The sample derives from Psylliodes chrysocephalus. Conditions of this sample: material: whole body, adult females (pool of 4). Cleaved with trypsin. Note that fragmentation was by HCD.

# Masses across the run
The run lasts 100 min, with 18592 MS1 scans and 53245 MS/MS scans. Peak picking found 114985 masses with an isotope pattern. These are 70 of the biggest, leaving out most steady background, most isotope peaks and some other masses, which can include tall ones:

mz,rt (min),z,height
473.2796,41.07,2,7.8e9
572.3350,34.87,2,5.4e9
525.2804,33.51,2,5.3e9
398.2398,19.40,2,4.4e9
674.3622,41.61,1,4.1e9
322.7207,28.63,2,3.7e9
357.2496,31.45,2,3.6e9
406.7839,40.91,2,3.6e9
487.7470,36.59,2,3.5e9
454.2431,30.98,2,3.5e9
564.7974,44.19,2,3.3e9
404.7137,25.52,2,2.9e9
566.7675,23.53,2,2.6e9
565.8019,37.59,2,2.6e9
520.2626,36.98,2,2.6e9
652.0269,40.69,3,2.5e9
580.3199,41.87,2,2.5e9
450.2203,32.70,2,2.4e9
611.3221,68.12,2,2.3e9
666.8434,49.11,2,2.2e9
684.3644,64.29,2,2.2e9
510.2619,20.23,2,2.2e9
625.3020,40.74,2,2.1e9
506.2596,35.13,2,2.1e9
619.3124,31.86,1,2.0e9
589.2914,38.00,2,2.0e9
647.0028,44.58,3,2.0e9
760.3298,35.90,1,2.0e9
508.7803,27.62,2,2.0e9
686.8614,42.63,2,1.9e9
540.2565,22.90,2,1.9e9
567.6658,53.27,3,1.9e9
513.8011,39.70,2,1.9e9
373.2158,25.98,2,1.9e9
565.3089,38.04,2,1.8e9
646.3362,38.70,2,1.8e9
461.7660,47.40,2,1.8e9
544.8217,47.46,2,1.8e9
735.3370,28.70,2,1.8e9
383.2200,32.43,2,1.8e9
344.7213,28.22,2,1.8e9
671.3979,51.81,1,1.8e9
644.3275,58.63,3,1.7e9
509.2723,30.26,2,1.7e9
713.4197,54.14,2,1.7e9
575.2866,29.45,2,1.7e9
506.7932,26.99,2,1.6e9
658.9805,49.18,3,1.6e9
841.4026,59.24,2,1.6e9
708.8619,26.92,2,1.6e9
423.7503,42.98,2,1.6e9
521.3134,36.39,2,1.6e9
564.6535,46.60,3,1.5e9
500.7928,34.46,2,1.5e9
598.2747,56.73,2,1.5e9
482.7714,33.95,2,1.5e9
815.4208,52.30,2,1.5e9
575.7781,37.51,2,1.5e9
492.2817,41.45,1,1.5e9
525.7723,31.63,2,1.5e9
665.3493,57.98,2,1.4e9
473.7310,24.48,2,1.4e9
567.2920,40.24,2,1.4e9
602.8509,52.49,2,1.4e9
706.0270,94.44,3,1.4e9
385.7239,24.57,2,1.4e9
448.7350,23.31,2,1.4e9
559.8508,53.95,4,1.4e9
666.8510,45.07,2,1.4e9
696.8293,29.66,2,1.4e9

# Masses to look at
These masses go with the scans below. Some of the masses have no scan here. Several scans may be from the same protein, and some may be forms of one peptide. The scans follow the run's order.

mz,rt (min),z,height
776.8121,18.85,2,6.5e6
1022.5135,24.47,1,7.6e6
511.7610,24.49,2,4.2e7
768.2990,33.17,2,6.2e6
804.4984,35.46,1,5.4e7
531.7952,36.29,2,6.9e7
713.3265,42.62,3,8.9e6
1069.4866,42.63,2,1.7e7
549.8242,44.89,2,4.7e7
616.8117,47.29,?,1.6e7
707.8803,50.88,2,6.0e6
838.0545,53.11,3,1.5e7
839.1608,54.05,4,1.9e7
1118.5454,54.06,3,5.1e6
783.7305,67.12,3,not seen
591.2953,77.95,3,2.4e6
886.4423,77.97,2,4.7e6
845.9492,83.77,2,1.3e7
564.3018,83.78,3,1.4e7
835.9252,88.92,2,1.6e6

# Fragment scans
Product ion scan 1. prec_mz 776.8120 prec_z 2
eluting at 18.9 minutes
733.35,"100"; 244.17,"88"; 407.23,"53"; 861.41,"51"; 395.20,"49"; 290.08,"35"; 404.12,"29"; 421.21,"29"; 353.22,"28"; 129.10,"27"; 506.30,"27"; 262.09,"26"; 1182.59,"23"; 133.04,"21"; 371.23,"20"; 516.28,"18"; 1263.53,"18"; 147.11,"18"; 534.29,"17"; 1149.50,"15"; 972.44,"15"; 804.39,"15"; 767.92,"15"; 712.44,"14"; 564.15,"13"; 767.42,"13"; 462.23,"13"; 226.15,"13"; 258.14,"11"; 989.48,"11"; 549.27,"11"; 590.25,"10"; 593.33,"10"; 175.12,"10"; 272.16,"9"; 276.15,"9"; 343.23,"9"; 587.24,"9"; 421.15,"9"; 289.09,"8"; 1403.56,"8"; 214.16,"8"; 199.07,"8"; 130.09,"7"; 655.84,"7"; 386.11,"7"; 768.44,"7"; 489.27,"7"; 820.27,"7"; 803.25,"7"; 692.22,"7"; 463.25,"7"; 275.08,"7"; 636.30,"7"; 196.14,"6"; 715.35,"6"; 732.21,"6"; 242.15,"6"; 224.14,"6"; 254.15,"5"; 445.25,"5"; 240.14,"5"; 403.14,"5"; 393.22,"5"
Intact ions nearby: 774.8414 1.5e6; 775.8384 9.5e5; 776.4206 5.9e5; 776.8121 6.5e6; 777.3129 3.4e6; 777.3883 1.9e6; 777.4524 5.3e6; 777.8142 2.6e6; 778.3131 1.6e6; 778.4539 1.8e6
What each peak is:
mz,ion
147.11,y_1 +K
276.15,y_2 +E
462.23,y_3 +W
549.27,y_4 +S
636.30,y_5 +S
733.35,y_6 +P
804.39,y_7 +A
861.41,y_8 +G
1149.50,y_10 +C(cam)Q
1263.53,y_11 +N
290.08,b_2 +C(cam)E
404.12,b_3 +N
564.15,b_4 +C(cam)
692.22,b_5 +Q
820.27,b_7 +GA
129.10,y_1-H2O
130.09,y_1-NH3
258.14,y_2-H2O
715.35,y_6-H2O
972.44,y_9-NH3
386.11,b_3-H2O
732.21,b_6-NH3
133.04,a_1
262.09,a_2
275.08,NC(cam) internal
289.09,C(cam)Q internal
587.24,PSSWE internal
Candidates, best first:
#1 C(cam)ENC(cam)QGAPSSWEK (99%)
From: Uncharacterized protein (PSYICH_LOCUS6540, A0A9P0CQP2)

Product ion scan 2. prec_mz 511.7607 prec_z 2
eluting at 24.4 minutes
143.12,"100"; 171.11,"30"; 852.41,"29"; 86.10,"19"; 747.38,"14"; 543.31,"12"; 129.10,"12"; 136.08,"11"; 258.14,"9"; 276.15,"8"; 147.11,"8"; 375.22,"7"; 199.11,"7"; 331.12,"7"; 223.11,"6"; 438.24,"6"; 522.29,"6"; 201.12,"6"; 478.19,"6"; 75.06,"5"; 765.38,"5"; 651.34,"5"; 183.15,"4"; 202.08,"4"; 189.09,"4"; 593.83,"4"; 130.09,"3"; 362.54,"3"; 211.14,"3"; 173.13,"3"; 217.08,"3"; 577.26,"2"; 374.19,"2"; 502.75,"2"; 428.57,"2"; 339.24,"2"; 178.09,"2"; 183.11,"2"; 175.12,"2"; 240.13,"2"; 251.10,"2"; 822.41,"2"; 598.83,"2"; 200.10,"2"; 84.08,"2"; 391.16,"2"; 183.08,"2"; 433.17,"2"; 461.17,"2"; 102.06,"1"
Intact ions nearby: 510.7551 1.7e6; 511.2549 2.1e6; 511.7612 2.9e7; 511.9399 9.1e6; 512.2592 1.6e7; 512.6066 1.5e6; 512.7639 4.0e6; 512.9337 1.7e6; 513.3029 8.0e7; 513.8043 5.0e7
What each peak is:
mz,ion
147.11,y_1 +K
276.15,y_2 +E
375.22,y_3 +V
522.29,y_4 +F
651.34,y_5 +E
765.38,y_6 +N
852.41,y_7 +S
171.11,b_2 +GI
258.14,b_3 +S
129.10,y_1-H2O
130.09,y_1-NH3
240.13,b_3-H2O
143.12,a_2
502.75,p-H2O(2+)
173.13,IS-CO internal
183.11,IS-H2O internal
201.12,IS internal
202.08,SN internal
331.12,SNE internal
391.16,NEF internal
478.19,SNEF internal
84.08,immonium K-NH3
86.10,immonium L/I
102.06,immonium E
Candidates, best first:
#1 GISNEFVEK (99%)
From: Complement component 1 Q subcomponent-binding protein, mitochondrial (PSYICH_LOCUS7990, A0A9P0CRZ9)

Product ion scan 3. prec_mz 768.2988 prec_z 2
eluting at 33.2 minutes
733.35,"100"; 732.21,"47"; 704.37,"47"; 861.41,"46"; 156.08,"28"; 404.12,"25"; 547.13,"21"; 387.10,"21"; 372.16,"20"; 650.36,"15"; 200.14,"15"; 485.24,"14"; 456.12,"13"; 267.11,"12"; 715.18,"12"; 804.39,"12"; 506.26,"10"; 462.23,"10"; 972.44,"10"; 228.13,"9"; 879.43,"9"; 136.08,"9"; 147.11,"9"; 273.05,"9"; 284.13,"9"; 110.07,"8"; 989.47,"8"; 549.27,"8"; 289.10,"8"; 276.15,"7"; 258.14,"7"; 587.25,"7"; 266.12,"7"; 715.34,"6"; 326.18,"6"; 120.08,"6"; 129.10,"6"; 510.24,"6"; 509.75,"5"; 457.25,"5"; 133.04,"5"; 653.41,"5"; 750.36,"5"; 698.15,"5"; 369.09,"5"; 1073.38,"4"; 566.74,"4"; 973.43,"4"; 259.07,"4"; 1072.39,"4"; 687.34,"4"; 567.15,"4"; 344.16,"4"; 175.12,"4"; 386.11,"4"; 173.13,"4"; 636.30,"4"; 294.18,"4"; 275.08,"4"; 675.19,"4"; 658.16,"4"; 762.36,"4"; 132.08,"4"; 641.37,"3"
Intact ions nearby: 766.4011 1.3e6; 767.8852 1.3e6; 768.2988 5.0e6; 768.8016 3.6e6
Against scan 1, the neutral mass is about 17.03 Da lighter. Shared peaks include scan 1's y_1, y_2, y_3, y_4, y_5, y_6, y_7 and y_8. Moved by the same mass: scan 1's b_2 to 273.05, b_3 to 387.10, b_4 to 547.13, b_5 to 675.19.
What each peak is:
mz,ion
147.11,y_1 +K
276.15,y_2 +E
462.23,y_3 +W
549.27,y_4 +S
636.30,y_5 +S
733.35,y_6 +P
804.39,y_7 +A
861.41,y_8 +G
989.47,y_9 +Q
273.05,b_2 +C(pyrocam)E
387.10,b_3 +N
547.13,b_4 +C(cam)
675.19,b_5 +Q
732.21,b_6 +G
129.10,y_1-H2O
258.14,y_2-H2O
715.34,y_6-H2O
972.44,y_9-NH3
566.74,y_10-NH3(2+)
369.09,b_3-H2O
658.16,b_5-NH3
715.18,b_6-NH3
275.08,NC(cam) internal
289.10,C(cam)Q internal
386.11,ENC(cam)-H2O internal
404.12,ENC(cam) internal
587.25,PSSWE internal
133.04,immonium C(cam)
Candidates, best first:
#1 C(pyrocam)ENC(cam)QGAPSSWEK (75%)
From: Uncharacterized protein (PSYICH_LOCUS6540, A0A9P0CQP2), if the peptide is right

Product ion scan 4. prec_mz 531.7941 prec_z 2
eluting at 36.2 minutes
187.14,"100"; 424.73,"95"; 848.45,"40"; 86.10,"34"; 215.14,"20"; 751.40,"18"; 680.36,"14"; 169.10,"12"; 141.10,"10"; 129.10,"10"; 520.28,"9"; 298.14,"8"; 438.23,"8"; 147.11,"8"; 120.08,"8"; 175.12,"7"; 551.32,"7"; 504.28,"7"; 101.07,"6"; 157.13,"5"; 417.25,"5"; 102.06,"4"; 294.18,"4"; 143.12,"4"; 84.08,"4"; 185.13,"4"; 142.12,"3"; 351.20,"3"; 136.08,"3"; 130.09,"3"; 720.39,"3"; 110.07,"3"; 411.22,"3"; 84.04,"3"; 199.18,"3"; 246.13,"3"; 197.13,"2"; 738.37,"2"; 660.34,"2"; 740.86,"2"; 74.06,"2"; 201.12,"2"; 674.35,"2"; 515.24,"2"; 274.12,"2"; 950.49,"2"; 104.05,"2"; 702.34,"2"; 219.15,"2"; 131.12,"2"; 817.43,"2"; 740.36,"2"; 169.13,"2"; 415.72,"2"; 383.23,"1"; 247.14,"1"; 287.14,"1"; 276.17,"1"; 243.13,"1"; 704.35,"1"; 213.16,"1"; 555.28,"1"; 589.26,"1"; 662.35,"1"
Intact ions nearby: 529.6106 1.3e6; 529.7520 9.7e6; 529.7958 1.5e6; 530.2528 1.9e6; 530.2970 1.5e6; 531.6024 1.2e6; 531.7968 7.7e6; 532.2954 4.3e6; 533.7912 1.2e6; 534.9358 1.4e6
What each peak is:
mz,ion
147.11,y_1 +K
294.18,y_2 +F
351.20,y_3 +G
438.23,y_4 +S
551.32,y_5 +I
680.36,y_6 +E
751.40,y_7 +A
848.45,y_8 +P
424.73,y_8(2+)
215.14,b_2 +TI
383.23,b_4 +PA
129.10,y_1-H2O
130.09,y_1-NH3
276.17,y_2-H2O
662.35,y_6-H2O
415.72,y_8-H2O(2+)
197.13,b_2-H2O
74.06,a_1
187.14,a_2
141.10,PA-CO internal
169.10,PA internal
201.12,IS internal
243.13,EI internal
298.14,PAE internal
411.22,IPAE internal
555.28,PAEISG internal
84.04,immonium E-H2O
84.08,immonium K-NH3
86.10,immonium L/I
102.06,immonium E
120.08,immonium F
Candidates, best first:
#1 TIPAEISGFK (99%)
From: Complement component 1 Q subcomponent-binding protein, mitochondrial (PSYICH_LOCUS7990, A0A9P0CRZ9)

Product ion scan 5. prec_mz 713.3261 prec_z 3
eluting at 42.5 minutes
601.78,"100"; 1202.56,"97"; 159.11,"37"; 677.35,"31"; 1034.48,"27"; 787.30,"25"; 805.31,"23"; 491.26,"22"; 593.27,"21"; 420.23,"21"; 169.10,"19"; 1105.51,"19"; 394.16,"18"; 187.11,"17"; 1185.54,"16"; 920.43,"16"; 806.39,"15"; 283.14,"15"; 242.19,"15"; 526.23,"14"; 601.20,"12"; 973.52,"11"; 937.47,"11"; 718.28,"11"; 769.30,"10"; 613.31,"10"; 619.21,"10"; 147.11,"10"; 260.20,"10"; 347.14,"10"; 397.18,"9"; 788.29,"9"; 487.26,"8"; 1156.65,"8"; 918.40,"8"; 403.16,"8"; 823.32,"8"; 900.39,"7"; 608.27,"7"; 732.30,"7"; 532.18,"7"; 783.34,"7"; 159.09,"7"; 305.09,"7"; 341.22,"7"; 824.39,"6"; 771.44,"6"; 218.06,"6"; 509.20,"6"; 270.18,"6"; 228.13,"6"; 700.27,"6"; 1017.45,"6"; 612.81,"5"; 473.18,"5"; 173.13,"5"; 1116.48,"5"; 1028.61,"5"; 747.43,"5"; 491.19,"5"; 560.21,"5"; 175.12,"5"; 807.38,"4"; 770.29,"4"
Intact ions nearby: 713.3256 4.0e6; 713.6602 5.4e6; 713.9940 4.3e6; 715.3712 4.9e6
What each peak is:
mz,ion
147.11,y_1 +K
260.20,y_2 +L
420.23,y_3 +C(cam)
491.26,y_4 +A
677.35,y_5 +W
806.39,y_6 +E
920.43,y_7 +N
1034.48,y_8 +N
1105.51,y_9 +A
1202.56,y_10 +P
601.78,y_10(2+)
824.39,y_15(2+)
187.11,b_2 +SV
347.14,b_3 +C(cam)
491.19,b_5 +GS
823.32,b_9
242.19,y_2-H2O
1017.45,y_8-NH3
1185.54,y_10-NH3
593.27,y_10-NH3(2+)
169.10,b_2-H2O
718.28,b_8-H2O
805.31,b_9-H2O
918.40,b_10-H2O
159.11,a_2
218.06,C(cam)G internal
283.14,PAN internal
305.09,C(cam)GS internal
397.18,PANN internal
526.23,PANNE internal
159.09,immonium W
Candidates, best first:
#1 SVC(cam)GSSGTSIPANNEWAC(cam)LK (99%)
From: Uncharacterized protein (PSYICH_LOCUS6540, A0A9P0CQP2)

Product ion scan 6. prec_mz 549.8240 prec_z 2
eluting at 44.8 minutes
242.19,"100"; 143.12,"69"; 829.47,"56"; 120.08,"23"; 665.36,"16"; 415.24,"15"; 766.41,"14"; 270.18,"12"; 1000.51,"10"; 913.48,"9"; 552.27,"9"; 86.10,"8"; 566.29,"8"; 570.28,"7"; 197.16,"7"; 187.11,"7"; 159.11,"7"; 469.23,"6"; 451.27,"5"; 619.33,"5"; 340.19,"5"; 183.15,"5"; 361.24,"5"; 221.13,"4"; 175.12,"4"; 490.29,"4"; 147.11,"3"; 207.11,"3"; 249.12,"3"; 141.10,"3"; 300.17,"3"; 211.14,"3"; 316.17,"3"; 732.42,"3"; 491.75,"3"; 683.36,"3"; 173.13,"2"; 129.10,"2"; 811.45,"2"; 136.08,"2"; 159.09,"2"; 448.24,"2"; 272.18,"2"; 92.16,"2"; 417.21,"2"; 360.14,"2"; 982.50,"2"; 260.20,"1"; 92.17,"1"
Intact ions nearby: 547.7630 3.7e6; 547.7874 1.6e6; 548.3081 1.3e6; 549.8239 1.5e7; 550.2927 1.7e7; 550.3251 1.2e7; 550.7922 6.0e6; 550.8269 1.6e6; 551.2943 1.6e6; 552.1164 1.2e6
What each peak is: no ion series assigned
Candidates, best first: none found
Several fragments fit a peptide of similar m/z: VSFTVDYIR, 2+, precursor 550.29. Ions: y_1 175.12, b_2 187.11, y_4 566.29, y_5 665.36, y_6 766.41, y_7 913.48, y_8 1000.51

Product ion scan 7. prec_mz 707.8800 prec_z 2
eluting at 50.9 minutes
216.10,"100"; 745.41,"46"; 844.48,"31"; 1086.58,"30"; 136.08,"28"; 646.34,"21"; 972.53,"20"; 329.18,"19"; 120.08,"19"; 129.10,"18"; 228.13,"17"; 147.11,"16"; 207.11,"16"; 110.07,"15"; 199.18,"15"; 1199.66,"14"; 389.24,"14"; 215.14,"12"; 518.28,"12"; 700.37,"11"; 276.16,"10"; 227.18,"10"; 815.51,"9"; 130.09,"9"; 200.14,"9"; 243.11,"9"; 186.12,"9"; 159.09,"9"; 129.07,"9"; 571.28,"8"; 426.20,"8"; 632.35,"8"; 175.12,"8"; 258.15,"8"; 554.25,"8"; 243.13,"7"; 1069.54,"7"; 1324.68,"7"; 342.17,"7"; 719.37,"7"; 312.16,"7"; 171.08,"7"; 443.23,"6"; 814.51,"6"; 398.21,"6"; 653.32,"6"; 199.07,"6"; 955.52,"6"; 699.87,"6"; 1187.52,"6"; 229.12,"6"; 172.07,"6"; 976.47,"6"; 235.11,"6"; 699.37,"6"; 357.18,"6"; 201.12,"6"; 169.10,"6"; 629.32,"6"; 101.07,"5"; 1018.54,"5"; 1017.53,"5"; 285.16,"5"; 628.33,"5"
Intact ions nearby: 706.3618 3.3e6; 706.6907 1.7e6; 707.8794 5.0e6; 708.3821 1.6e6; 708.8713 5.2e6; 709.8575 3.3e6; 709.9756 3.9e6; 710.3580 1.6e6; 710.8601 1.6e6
What each peak is:
mz,ion
147.11,y_1 +K
276.16,y_2 +E
389.24,y_3 +L
518.28,y_4 +E
646.34,y_5 +Q
745.41,y_6 +V
844.48,y_7 +V
972.53,y_8 +Q
1086.58,y_9 +N
1199.66,y_10 +L
216.10,b_2 +TN
329.18,b_3 +L
443.23,b_4 +N
571.28,b_5 +Q
129.10,y_1-H2O
130.09,y_1-NH3
258.15,y_2-H2O
628.33,y_5-H2O
629.32,y_5-NH3
955.52,y_8-NH3
1069.54,y_9-NH3
199.07,b_2-NH3
312.16,b_3-NH3
426.20,b_4-NH3
554.25,b_5-NH3
653.32,b_6-NH3
699.37,p-NH3(2+)
200.14,NL-CO internal
215.14,EL-CO internal
228.13,NL internal
243.11,NQ internal
243.13,EL internal
342.17,NLN internal
357.18,VQE internal
101.07,immonium Q
699.87,p-NH3(2+)+i
Candidates, best first:
#1 TNLNQVVQELEK (99%)
From: Translational activator of cytochrome c oxidase 1 (PSYICH_LOCUS12203, A0A9P0GJW9)

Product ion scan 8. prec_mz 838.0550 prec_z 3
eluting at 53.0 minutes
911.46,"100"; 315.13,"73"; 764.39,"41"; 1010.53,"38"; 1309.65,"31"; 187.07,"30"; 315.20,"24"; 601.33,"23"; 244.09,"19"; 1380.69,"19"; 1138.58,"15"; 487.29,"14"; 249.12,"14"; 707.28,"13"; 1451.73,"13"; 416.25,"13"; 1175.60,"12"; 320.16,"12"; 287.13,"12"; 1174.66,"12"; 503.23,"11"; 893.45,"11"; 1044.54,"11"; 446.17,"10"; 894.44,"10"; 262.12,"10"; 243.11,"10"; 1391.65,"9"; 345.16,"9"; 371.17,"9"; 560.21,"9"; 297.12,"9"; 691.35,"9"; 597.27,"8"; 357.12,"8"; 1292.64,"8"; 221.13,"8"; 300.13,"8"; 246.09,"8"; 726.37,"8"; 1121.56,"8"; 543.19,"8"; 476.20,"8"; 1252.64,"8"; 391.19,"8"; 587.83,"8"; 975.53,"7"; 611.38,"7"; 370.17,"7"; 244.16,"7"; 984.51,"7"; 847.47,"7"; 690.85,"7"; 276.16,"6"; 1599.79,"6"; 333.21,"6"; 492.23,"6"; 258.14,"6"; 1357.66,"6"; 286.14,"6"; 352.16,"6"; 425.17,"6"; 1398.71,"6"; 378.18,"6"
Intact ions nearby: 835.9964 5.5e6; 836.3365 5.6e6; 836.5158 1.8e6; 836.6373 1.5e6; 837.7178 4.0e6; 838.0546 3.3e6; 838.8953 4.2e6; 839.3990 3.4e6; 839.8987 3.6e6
What each peak is: no ion series assigned
Candidates, best first: unassigned

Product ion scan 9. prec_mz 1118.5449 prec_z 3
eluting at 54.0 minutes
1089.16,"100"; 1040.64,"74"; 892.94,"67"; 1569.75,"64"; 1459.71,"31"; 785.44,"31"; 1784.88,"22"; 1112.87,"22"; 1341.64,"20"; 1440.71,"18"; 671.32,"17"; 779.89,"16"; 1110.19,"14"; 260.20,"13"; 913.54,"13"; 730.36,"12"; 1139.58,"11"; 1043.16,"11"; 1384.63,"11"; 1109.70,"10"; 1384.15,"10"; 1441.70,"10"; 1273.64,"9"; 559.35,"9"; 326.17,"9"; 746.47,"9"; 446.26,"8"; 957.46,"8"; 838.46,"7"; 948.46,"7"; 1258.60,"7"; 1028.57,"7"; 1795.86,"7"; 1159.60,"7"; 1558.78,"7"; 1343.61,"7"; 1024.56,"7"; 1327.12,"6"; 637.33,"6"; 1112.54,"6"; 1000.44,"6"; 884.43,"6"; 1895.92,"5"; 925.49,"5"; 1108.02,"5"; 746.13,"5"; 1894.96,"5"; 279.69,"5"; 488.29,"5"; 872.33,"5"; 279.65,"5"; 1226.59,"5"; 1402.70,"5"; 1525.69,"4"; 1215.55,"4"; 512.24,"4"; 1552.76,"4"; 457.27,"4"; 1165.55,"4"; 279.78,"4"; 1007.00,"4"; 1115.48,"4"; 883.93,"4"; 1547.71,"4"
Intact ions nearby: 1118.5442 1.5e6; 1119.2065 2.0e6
What each peak is:
mz,ion
260.20,y_2 +LK
446.26,y_4 +GE
559.35,y_5 +L
785.44,y_7 +PE
913.54,y_8 +K
457.27,y_8(2+)
1028.57,y_9 +D
1159.60,y_10 +M
1273.64,y_11 +N
637.33,y_11(2+)
1402.70,y_12 +E
1459.71,y_13 +G
730.36,y_13(2+)
1558.78,y_14 +V
779.89,y_14(2+)
1784.88,y_16 +PE
892.94,y_16(2+)
957.46,y_17(2+) +E
1007.00,y_18(2+) +V
1108.02,y_20(2+) +SD
1165.55,y_21(2+) +D
1258.60,y_23(2+) +SV
1327.12,y_24(2+) +H
1384.15,y_25(2+) +N
1043.16,y_28(3+) +FNV
488.29,b_4
838.46,b_7 +VNH
925.49,b_8 +S
1024.56,b_9 +V
1139.58,b_10 +D
1341.64,b_12 +SD
671.32,b_12(2+)
1440.71,b_13 +V
1569.75,b_14 +E
1795.86,b_16 +PE
1547.71,b_28(2+)
1441.70,y_13-H2O
883.93,y_16-H2O(2+)
884.43,y_16-NH3(2+)
1895.92,y_17-H2O
948.46,y_17-H2O(2+)
1112.54,p-H2O(3+)
1112.87,p-NH3(3+)
326.17,VEP internal
512.24,PEVGE internal
Candidates, best first:
#1 IIFNVNHSVDSDVEPEVGENMDKPELGELK (99%)
From: Complement component 1 Q subcomponent-binding protein, mitochondrial (PSYICH_LOCUS7990, A0A9P0CRZ9)

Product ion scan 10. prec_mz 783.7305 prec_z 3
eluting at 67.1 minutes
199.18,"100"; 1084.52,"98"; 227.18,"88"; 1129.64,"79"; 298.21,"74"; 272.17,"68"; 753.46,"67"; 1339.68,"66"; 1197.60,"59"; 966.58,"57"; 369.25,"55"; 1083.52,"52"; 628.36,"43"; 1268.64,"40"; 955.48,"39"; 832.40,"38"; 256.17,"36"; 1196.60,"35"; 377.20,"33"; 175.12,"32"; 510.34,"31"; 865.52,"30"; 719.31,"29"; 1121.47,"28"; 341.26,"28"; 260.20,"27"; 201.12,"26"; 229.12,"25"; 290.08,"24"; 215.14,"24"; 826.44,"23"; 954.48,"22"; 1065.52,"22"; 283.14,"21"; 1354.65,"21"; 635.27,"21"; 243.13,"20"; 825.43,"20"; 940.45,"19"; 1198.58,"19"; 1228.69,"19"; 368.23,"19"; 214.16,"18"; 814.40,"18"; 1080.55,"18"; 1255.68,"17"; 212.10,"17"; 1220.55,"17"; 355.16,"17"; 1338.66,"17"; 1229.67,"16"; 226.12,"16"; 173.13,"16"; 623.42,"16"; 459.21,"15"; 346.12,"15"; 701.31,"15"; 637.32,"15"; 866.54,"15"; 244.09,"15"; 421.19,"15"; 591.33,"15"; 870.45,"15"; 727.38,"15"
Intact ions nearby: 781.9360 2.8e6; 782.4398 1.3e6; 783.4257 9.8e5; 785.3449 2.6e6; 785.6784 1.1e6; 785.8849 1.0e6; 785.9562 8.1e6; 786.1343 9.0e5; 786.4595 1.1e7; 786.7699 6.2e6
What each peak is:
mz,ion
260.20,y_2 +LK
510.34,y_4 +HI
623.42,y_5 +L
865.52,y_7 +NQ
966.58,y_8 +T
1129.64,y_9 +Y
212.10,b_3 +GPG
719.31,b_7
832.40,b_8 +L
1121.47,b_10 +C(cam)E
1220.55,b_11 +V
701.31,b_7-H2O
814.40,b_8-H2O
421.19,C(cam)FI internal
Candidates, best first:
#1 GPGSC(cam)FILC(cam)EVYTNQLHILK (99%)
From: Translational activator of cytochrome c oxidase 1 (PSYICH_LOCUS12203, A0A9P0GJW9)
Probably mixed in: LLAAIEESFTITEK, 2+, precursor 782.93. Ions: b_2 227.18, b_3 298.21, b_4 369.25, y_3 377.20, y_7 825.43, y_8 954.48, y_9 1083.52

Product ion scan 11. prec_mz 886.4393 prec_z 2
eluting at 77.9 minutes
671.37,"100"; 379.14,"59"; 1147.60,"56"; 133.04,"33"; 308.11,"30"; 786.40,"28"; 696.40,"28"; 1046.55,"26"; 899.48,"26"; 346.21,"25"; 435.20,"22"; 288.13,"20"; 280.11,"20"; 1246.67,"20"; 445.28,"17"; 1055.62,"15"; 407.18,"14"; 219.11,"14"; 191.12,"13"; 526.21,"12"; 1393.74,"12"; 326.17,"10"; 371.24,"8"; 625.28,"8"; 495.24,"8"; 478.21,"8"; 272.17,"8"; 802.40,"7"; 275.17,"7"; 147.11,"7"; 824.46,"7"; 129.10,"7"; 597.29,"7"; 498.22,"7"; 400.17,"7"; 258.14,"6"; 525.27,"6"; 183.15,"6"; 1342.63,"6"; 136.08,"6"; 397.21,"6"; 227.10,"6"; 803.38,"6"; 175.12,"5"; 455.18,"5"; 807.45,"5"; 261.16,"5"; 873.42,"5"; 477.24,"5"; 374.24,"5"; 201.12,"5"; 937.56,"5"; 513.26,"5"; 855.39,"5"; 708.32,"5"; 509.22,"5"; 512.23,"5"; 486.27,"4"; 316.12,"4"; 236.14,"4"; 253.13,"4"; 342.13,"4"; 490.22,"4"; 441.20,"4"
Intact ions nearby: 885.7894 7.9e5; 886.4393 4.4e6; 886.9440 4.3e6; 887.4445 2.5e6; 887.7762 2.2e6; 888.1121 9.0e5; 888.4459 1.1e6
What each peak is:
mz,ion
147.11,y_1 +K
275.17,y_2 +Q
346.21,y_3 +A
445.28,y_4 +V
671.37,y_6 +PE
786.40,y_7 +D
899.48,y_8 +L
1046.55,y_9 +F
1147.60,y_10 +T
1246.67,y_11 +V
1393.74,y_12 +F
219.11,b_2 +AF
379.14,b_3 +C(cam)
526.21,b_4 +F
625.28,b_5 +V
129.10,y_1-H2O
258.14,y_2-NH3
708.32,b_6-H2O
855.39,b_7-H2O
191.12,a_2
498.22,a_4
597.29,a_5
201.12,VT internal
227.10,PE internal
280.11,FC(cam)-CO internal
308.11,FC(cam) internal
326.17,LDP internal
342.13,DPE internal
397.21,PEVA internal
407.18,C(cam)FV internal
441.20,DPEV internal
455.18,FC(cam)F internal
477.24,TFLD internal
525.27,PEVAQ internal
133.04,immonium C(cam)
Candidates, best first:
#1 AFC(cam)FVTFLDPEVAQK (99%)
From: TAR DNA-binding protein 43 (PSYICH_LOCUS3554, A0A9P0G6Y8)

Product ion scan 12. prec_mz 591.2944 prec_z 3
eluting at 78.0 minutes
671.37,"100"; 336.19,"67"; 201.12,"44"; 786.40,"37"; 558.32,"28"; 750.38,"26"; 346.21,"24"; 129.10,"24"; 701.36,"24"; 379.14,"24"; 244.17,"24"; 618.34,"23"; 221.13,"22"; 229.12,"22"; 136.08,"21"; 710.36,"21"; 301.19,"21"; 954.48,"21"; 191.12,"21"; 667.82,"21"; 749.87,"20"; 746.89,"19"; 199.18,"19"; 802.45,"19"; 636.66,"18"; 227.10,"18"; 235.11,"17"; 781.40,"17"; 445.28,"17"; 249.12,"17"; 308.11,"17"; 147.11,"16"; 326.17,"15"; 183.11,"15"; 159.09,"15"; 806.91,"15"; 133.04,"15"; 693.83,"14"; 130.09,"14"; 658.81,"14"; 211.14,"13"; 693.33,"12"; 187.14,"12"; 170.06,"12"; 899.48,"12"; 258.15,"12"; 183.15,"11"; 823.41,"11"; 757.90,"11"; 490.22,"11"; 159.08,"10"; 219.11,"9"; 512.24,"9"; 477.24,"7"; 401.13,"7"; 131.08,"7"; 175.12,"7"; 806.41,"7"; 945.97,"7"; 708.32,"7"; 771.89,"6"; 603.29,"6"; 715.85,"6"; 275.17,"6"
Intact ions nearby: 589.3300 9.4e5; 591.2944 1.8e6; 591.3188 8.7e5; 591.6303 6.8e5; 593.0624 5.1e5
Same neutral mass as scan 11, at another charge and at about the same time. Shared peaks include that scan's b_2, y_1, y_2, y_3, y_4, y_6, y_7 and y_8.
What each peak is:
mz,ion
147.11,y_1 +K
275.17,y_2 +Q
346.21,y_3 +A
445.28,y_4 +V
671.37,y_6 +PE
336.19,y_6(2+)
786.40,y_7 +D
899.48,y_8 +L
219.11,b_2 +AF
129.10,y_1-H2O
130.09,y_1-NH3
258.15,y_2-NH3
708.32,b_6-H2O
191.12,a_2
326.17,LDP internal
477.24,TFLD internal
133.04,immonium C(cam)
Candidates, best first:
#1 AFC(cam)FVTFLDPEVAQK (99%)
From: TAR DNA-binding protein 43 (PSYICH_LOCUS3554, A0A9P0G6Y8)

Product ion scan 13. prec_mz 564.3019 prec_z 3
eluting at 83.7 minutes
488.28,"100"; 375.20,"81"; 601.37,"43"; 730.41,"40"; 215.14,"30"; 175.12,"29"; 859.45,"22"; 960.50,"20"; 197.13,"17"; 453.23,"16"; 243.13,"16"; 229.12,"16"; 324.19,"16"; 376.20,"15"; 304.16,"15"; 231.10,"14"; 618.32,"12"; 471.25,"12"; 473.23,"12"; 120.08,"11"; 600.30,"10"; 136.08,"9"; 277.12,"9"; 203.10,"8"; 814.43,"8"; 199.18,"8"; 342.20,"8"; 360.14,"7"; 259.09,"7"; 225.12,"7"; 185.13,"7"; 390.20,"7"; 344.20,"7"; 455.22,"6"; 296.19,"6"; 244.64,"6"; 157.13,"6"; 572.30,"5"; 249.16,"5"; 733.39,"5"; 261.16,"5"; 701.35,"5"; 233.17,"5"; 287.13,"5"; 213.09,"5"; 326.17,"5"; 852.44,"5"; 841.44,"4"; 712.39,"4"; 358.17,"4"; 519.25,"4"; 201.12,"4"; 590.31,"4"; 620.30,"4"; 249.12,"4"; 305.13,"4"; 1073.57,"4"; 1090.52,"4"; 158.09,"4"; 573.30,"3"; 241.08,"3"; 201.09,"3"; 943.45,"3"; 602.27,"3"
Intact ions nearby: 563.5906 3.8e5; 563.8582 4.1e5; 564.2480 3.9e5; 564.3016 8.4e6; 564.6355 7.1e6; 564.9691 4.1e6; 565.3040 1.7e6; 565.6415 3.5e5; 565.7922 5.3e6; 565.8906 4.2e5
What each peak is:
mz,ion
175.12,y_1 +R
304.16,y_2 +E
375.20,y_3 +A
488.28,y_4 +L
244.64,y_4(2+)
601.37,y_5 +I
730.41,y_6 +E
859.45,y_7 +E
960.50,y_8 +T
243.13,b_2 +EL
342.20,b_3 +V
471.25,b_4 +E
618.32,b_5 +F
1090.52,b_9
158.09,y_1-NH3
287.13,y_2-NH3
358.17,y_3-NH3
841.44,y_7-H2O
225.12,b_2-H2O
324.19,b_3-H2O
453.23,b_4-H2O
600.30,b_5-H2O
814.43,b_7-H2O
215.14,a_2
590.31,a_5
157.13,LA-CO internal
185.13,LA internal
201.09,AE internal
201.12,VE-CO internal
203.10,TE-CO internal
213.09,TE-H2O internal
229.12,VE internal
231.10,TE internal
233.17,FL-CO internal
241.08,EE-H2O internal
249.12,EF-CO internal
259.09,EE internal
261.16,FL internal
277.12,EF internal
360.14,TEE internal
390.20,EFL internal
120.08,immonium F
Candidates, best first:
#1 ELVEFLTEEILAER (99%)
From: Complement component 1 Q subcomponent-binding protein, mitochondrial (PSYICH_LOCUS7990, A0A9P0CRZ9)

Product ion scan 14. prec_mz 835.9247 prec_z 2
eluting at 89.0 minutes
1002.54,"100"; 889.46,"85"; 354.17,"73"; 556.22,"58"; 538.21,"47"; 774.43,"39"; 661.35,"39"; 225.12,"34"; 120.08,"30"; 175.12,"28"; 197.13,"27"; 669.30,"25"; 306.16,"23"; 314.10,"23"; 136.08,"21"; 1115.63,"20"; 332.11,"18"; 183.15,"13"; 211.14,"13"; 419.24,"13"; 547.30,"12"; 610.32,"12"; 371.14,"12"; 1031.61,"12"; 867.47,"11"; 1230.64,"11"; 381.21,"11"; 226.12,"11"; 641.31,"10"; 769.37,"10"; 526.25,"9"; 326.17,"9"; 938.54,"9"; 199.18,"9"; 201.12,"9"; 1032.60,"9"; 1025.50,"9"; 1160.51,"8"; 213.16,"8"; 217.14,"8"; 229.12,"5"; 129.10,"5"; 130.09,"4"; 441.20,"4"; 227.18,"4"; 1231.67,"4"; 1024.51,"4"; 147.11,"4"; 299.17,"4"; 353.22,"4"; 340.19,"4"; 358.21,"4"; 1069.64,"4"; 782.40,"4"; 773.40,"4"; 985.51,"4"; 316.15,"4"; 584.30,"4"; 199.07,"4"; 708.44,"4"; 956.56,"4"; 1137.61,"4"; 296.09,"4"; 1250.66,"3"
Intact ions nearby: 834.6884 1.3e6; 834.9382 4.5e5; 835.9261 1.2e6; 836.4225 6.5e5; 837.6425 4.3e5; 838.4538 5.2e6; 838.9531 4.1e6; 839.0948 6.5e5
What each peak is:
mz,ion
175.12,y_1 +R
306.16,y_2 +M
419.24,y_3 +I
547.30,y_4 +Q
661.35,y_5 +N
774.43,y_6 +L
889.46,y_7 +D
1002.54,y_8 +L
1115.63,y_9 +I
1230.64,y_10 +D
225.12,b_2 +(pyro)-QI
354.17,b_3 +E
441.20,b_4 +S
556.22,b_5 +D
669.30,b_6 +I
782.40,b_7 +L
985.51,y_8-NH3
538.21,b_5-H2O
197.13,a_2
326.17,a_3
641.31,a_6
199.18,IL-CO internal
201.12,DI-CO internal
227.18,IL internal
229.12,DI internal
314.10,ESD-H2O internal
316.15,SDI internal
332.11,ESD internal
Candidates, best first:
#1 (pyro)-QIESDILDLNQIMR (99%)
From: t-SNARE coiled-coil homology domain-containing protein (PSYICH_LOCUS5797, A0A9P0CUS5)

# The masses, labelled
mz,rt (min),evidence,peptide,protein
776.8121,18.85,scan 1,C(cam)ENC(cam)QGAPSSWEK,Uncharacterized protein (A0A9P0CQP2)
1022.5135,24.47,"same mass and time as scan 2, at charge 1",GISNEFVEK,"Complement component 1 Q subcomponent-binding protein, mitochondrial (A0A9P0CRZ9)"
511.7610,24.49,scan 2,GISNEFVEK,"Complement component 1 Q subcomponent-binding protein, mitochondrial (A0A9P0CRZ9)"
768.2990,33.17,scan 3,C(pyrocam)ENC(cam)QGAPSSWEK (uncertain),"Uncharacterized protein (A0A9P0CQP2), if the peptide is right"
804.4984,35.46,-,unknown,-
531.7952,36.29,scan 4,TIPAEISGFK,"Complement component 1 Q subcomponent-binding protein, mitochondrial (A0A9P0CRZ9)"
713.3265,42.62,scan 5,SVC(cam)GSSGTSIPANNEWAC(cam)LK,Uncharacterized protein (A0A9P0CQP2)
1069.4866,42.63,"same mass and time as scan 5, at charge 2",SVC(cam)GSSGTSIPANNEWAC(cam)LK,Uncharacterized protein (A0A9P0CQP2)
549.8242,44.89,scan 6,unknown,-
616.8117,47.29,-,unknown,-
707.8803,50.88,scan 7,TNLNQVVQELEK,Translational activator of cytochrome c oxidase 1 (A0A9P0GJW9)
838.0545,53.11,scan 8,unknown,-
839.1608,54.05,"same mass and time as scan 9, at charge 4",IIFNVNHSVDSDVEPEVGENMDKPELGELK,"Complement component 1 Q subcomponent-binding protein, mitochondrial (A0A9P0CRZ9)"
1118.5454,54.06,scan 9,IIFNVNHSVDSDVEPEVGENMDKPELGELK,"Complement component 1 Q subcomponent-binding protein, mitochondrial (A0A9P0CRZ9)"
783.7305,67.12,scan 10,GPGSC(cam)FILC(cam)EVYTNQLHILK,Translational activator of cytochrome c oxidase 1 (A0A9P0GJW9)
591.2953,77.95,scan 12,AFC(cam)FVTFLDPEVAQK,TAR DNA-binding protein 43 (A0A9P0G6Y8)
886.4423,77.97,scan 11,AFC(cam)FVTFLDPEVAQK,TAR DNA-binding protein 43 (A0A9P0G6Y8)
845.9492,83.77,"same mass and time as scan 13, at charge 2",ELVEFLTEEILAER,"Complement component 1 Q subcomponent-binding protein, mitochondrial (A0A9P0CRZ9)"
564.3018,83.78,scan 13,ELVEFLTEEILAER,"Complement component 1 Q subcomponent-binding protein, mitochondrial (A0A9P0CRZ9)"
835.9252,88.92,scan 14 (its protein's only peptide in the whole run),(pyro)-QIESDILDLNQIMR,t-SNARE coiled-coil homology domain-containing protein (A0A9P0CUS5) (rests on one peptide)

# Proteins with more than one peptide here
- Scans 1 and 5: 2 peptides of Uncharacterized protein (PSYICH_LOCUS6540, A0A9P0CQP2). These scans cover residues 18-50 of its 551 residues. Scan 3 may belong here too.
- Scans 2, 4, 9 and 13: 4 peptides of Complement component 1 Q subcomponent-binding protein, mitochondrial (PSYICH_LOCUS7990, A0A9P0CRZ9). These scans cover residues 76-89, 96-105, 126-155 and 231-239 of its 266 residues.
- Scans 7 and 10: 2 peptides of Translational activator of cytochrome c oxidase 1 (PSYICH_LOCUS12203, A0A9P0GJW9). These scans cover residues 116-135 and 210-221 of its 270 residues.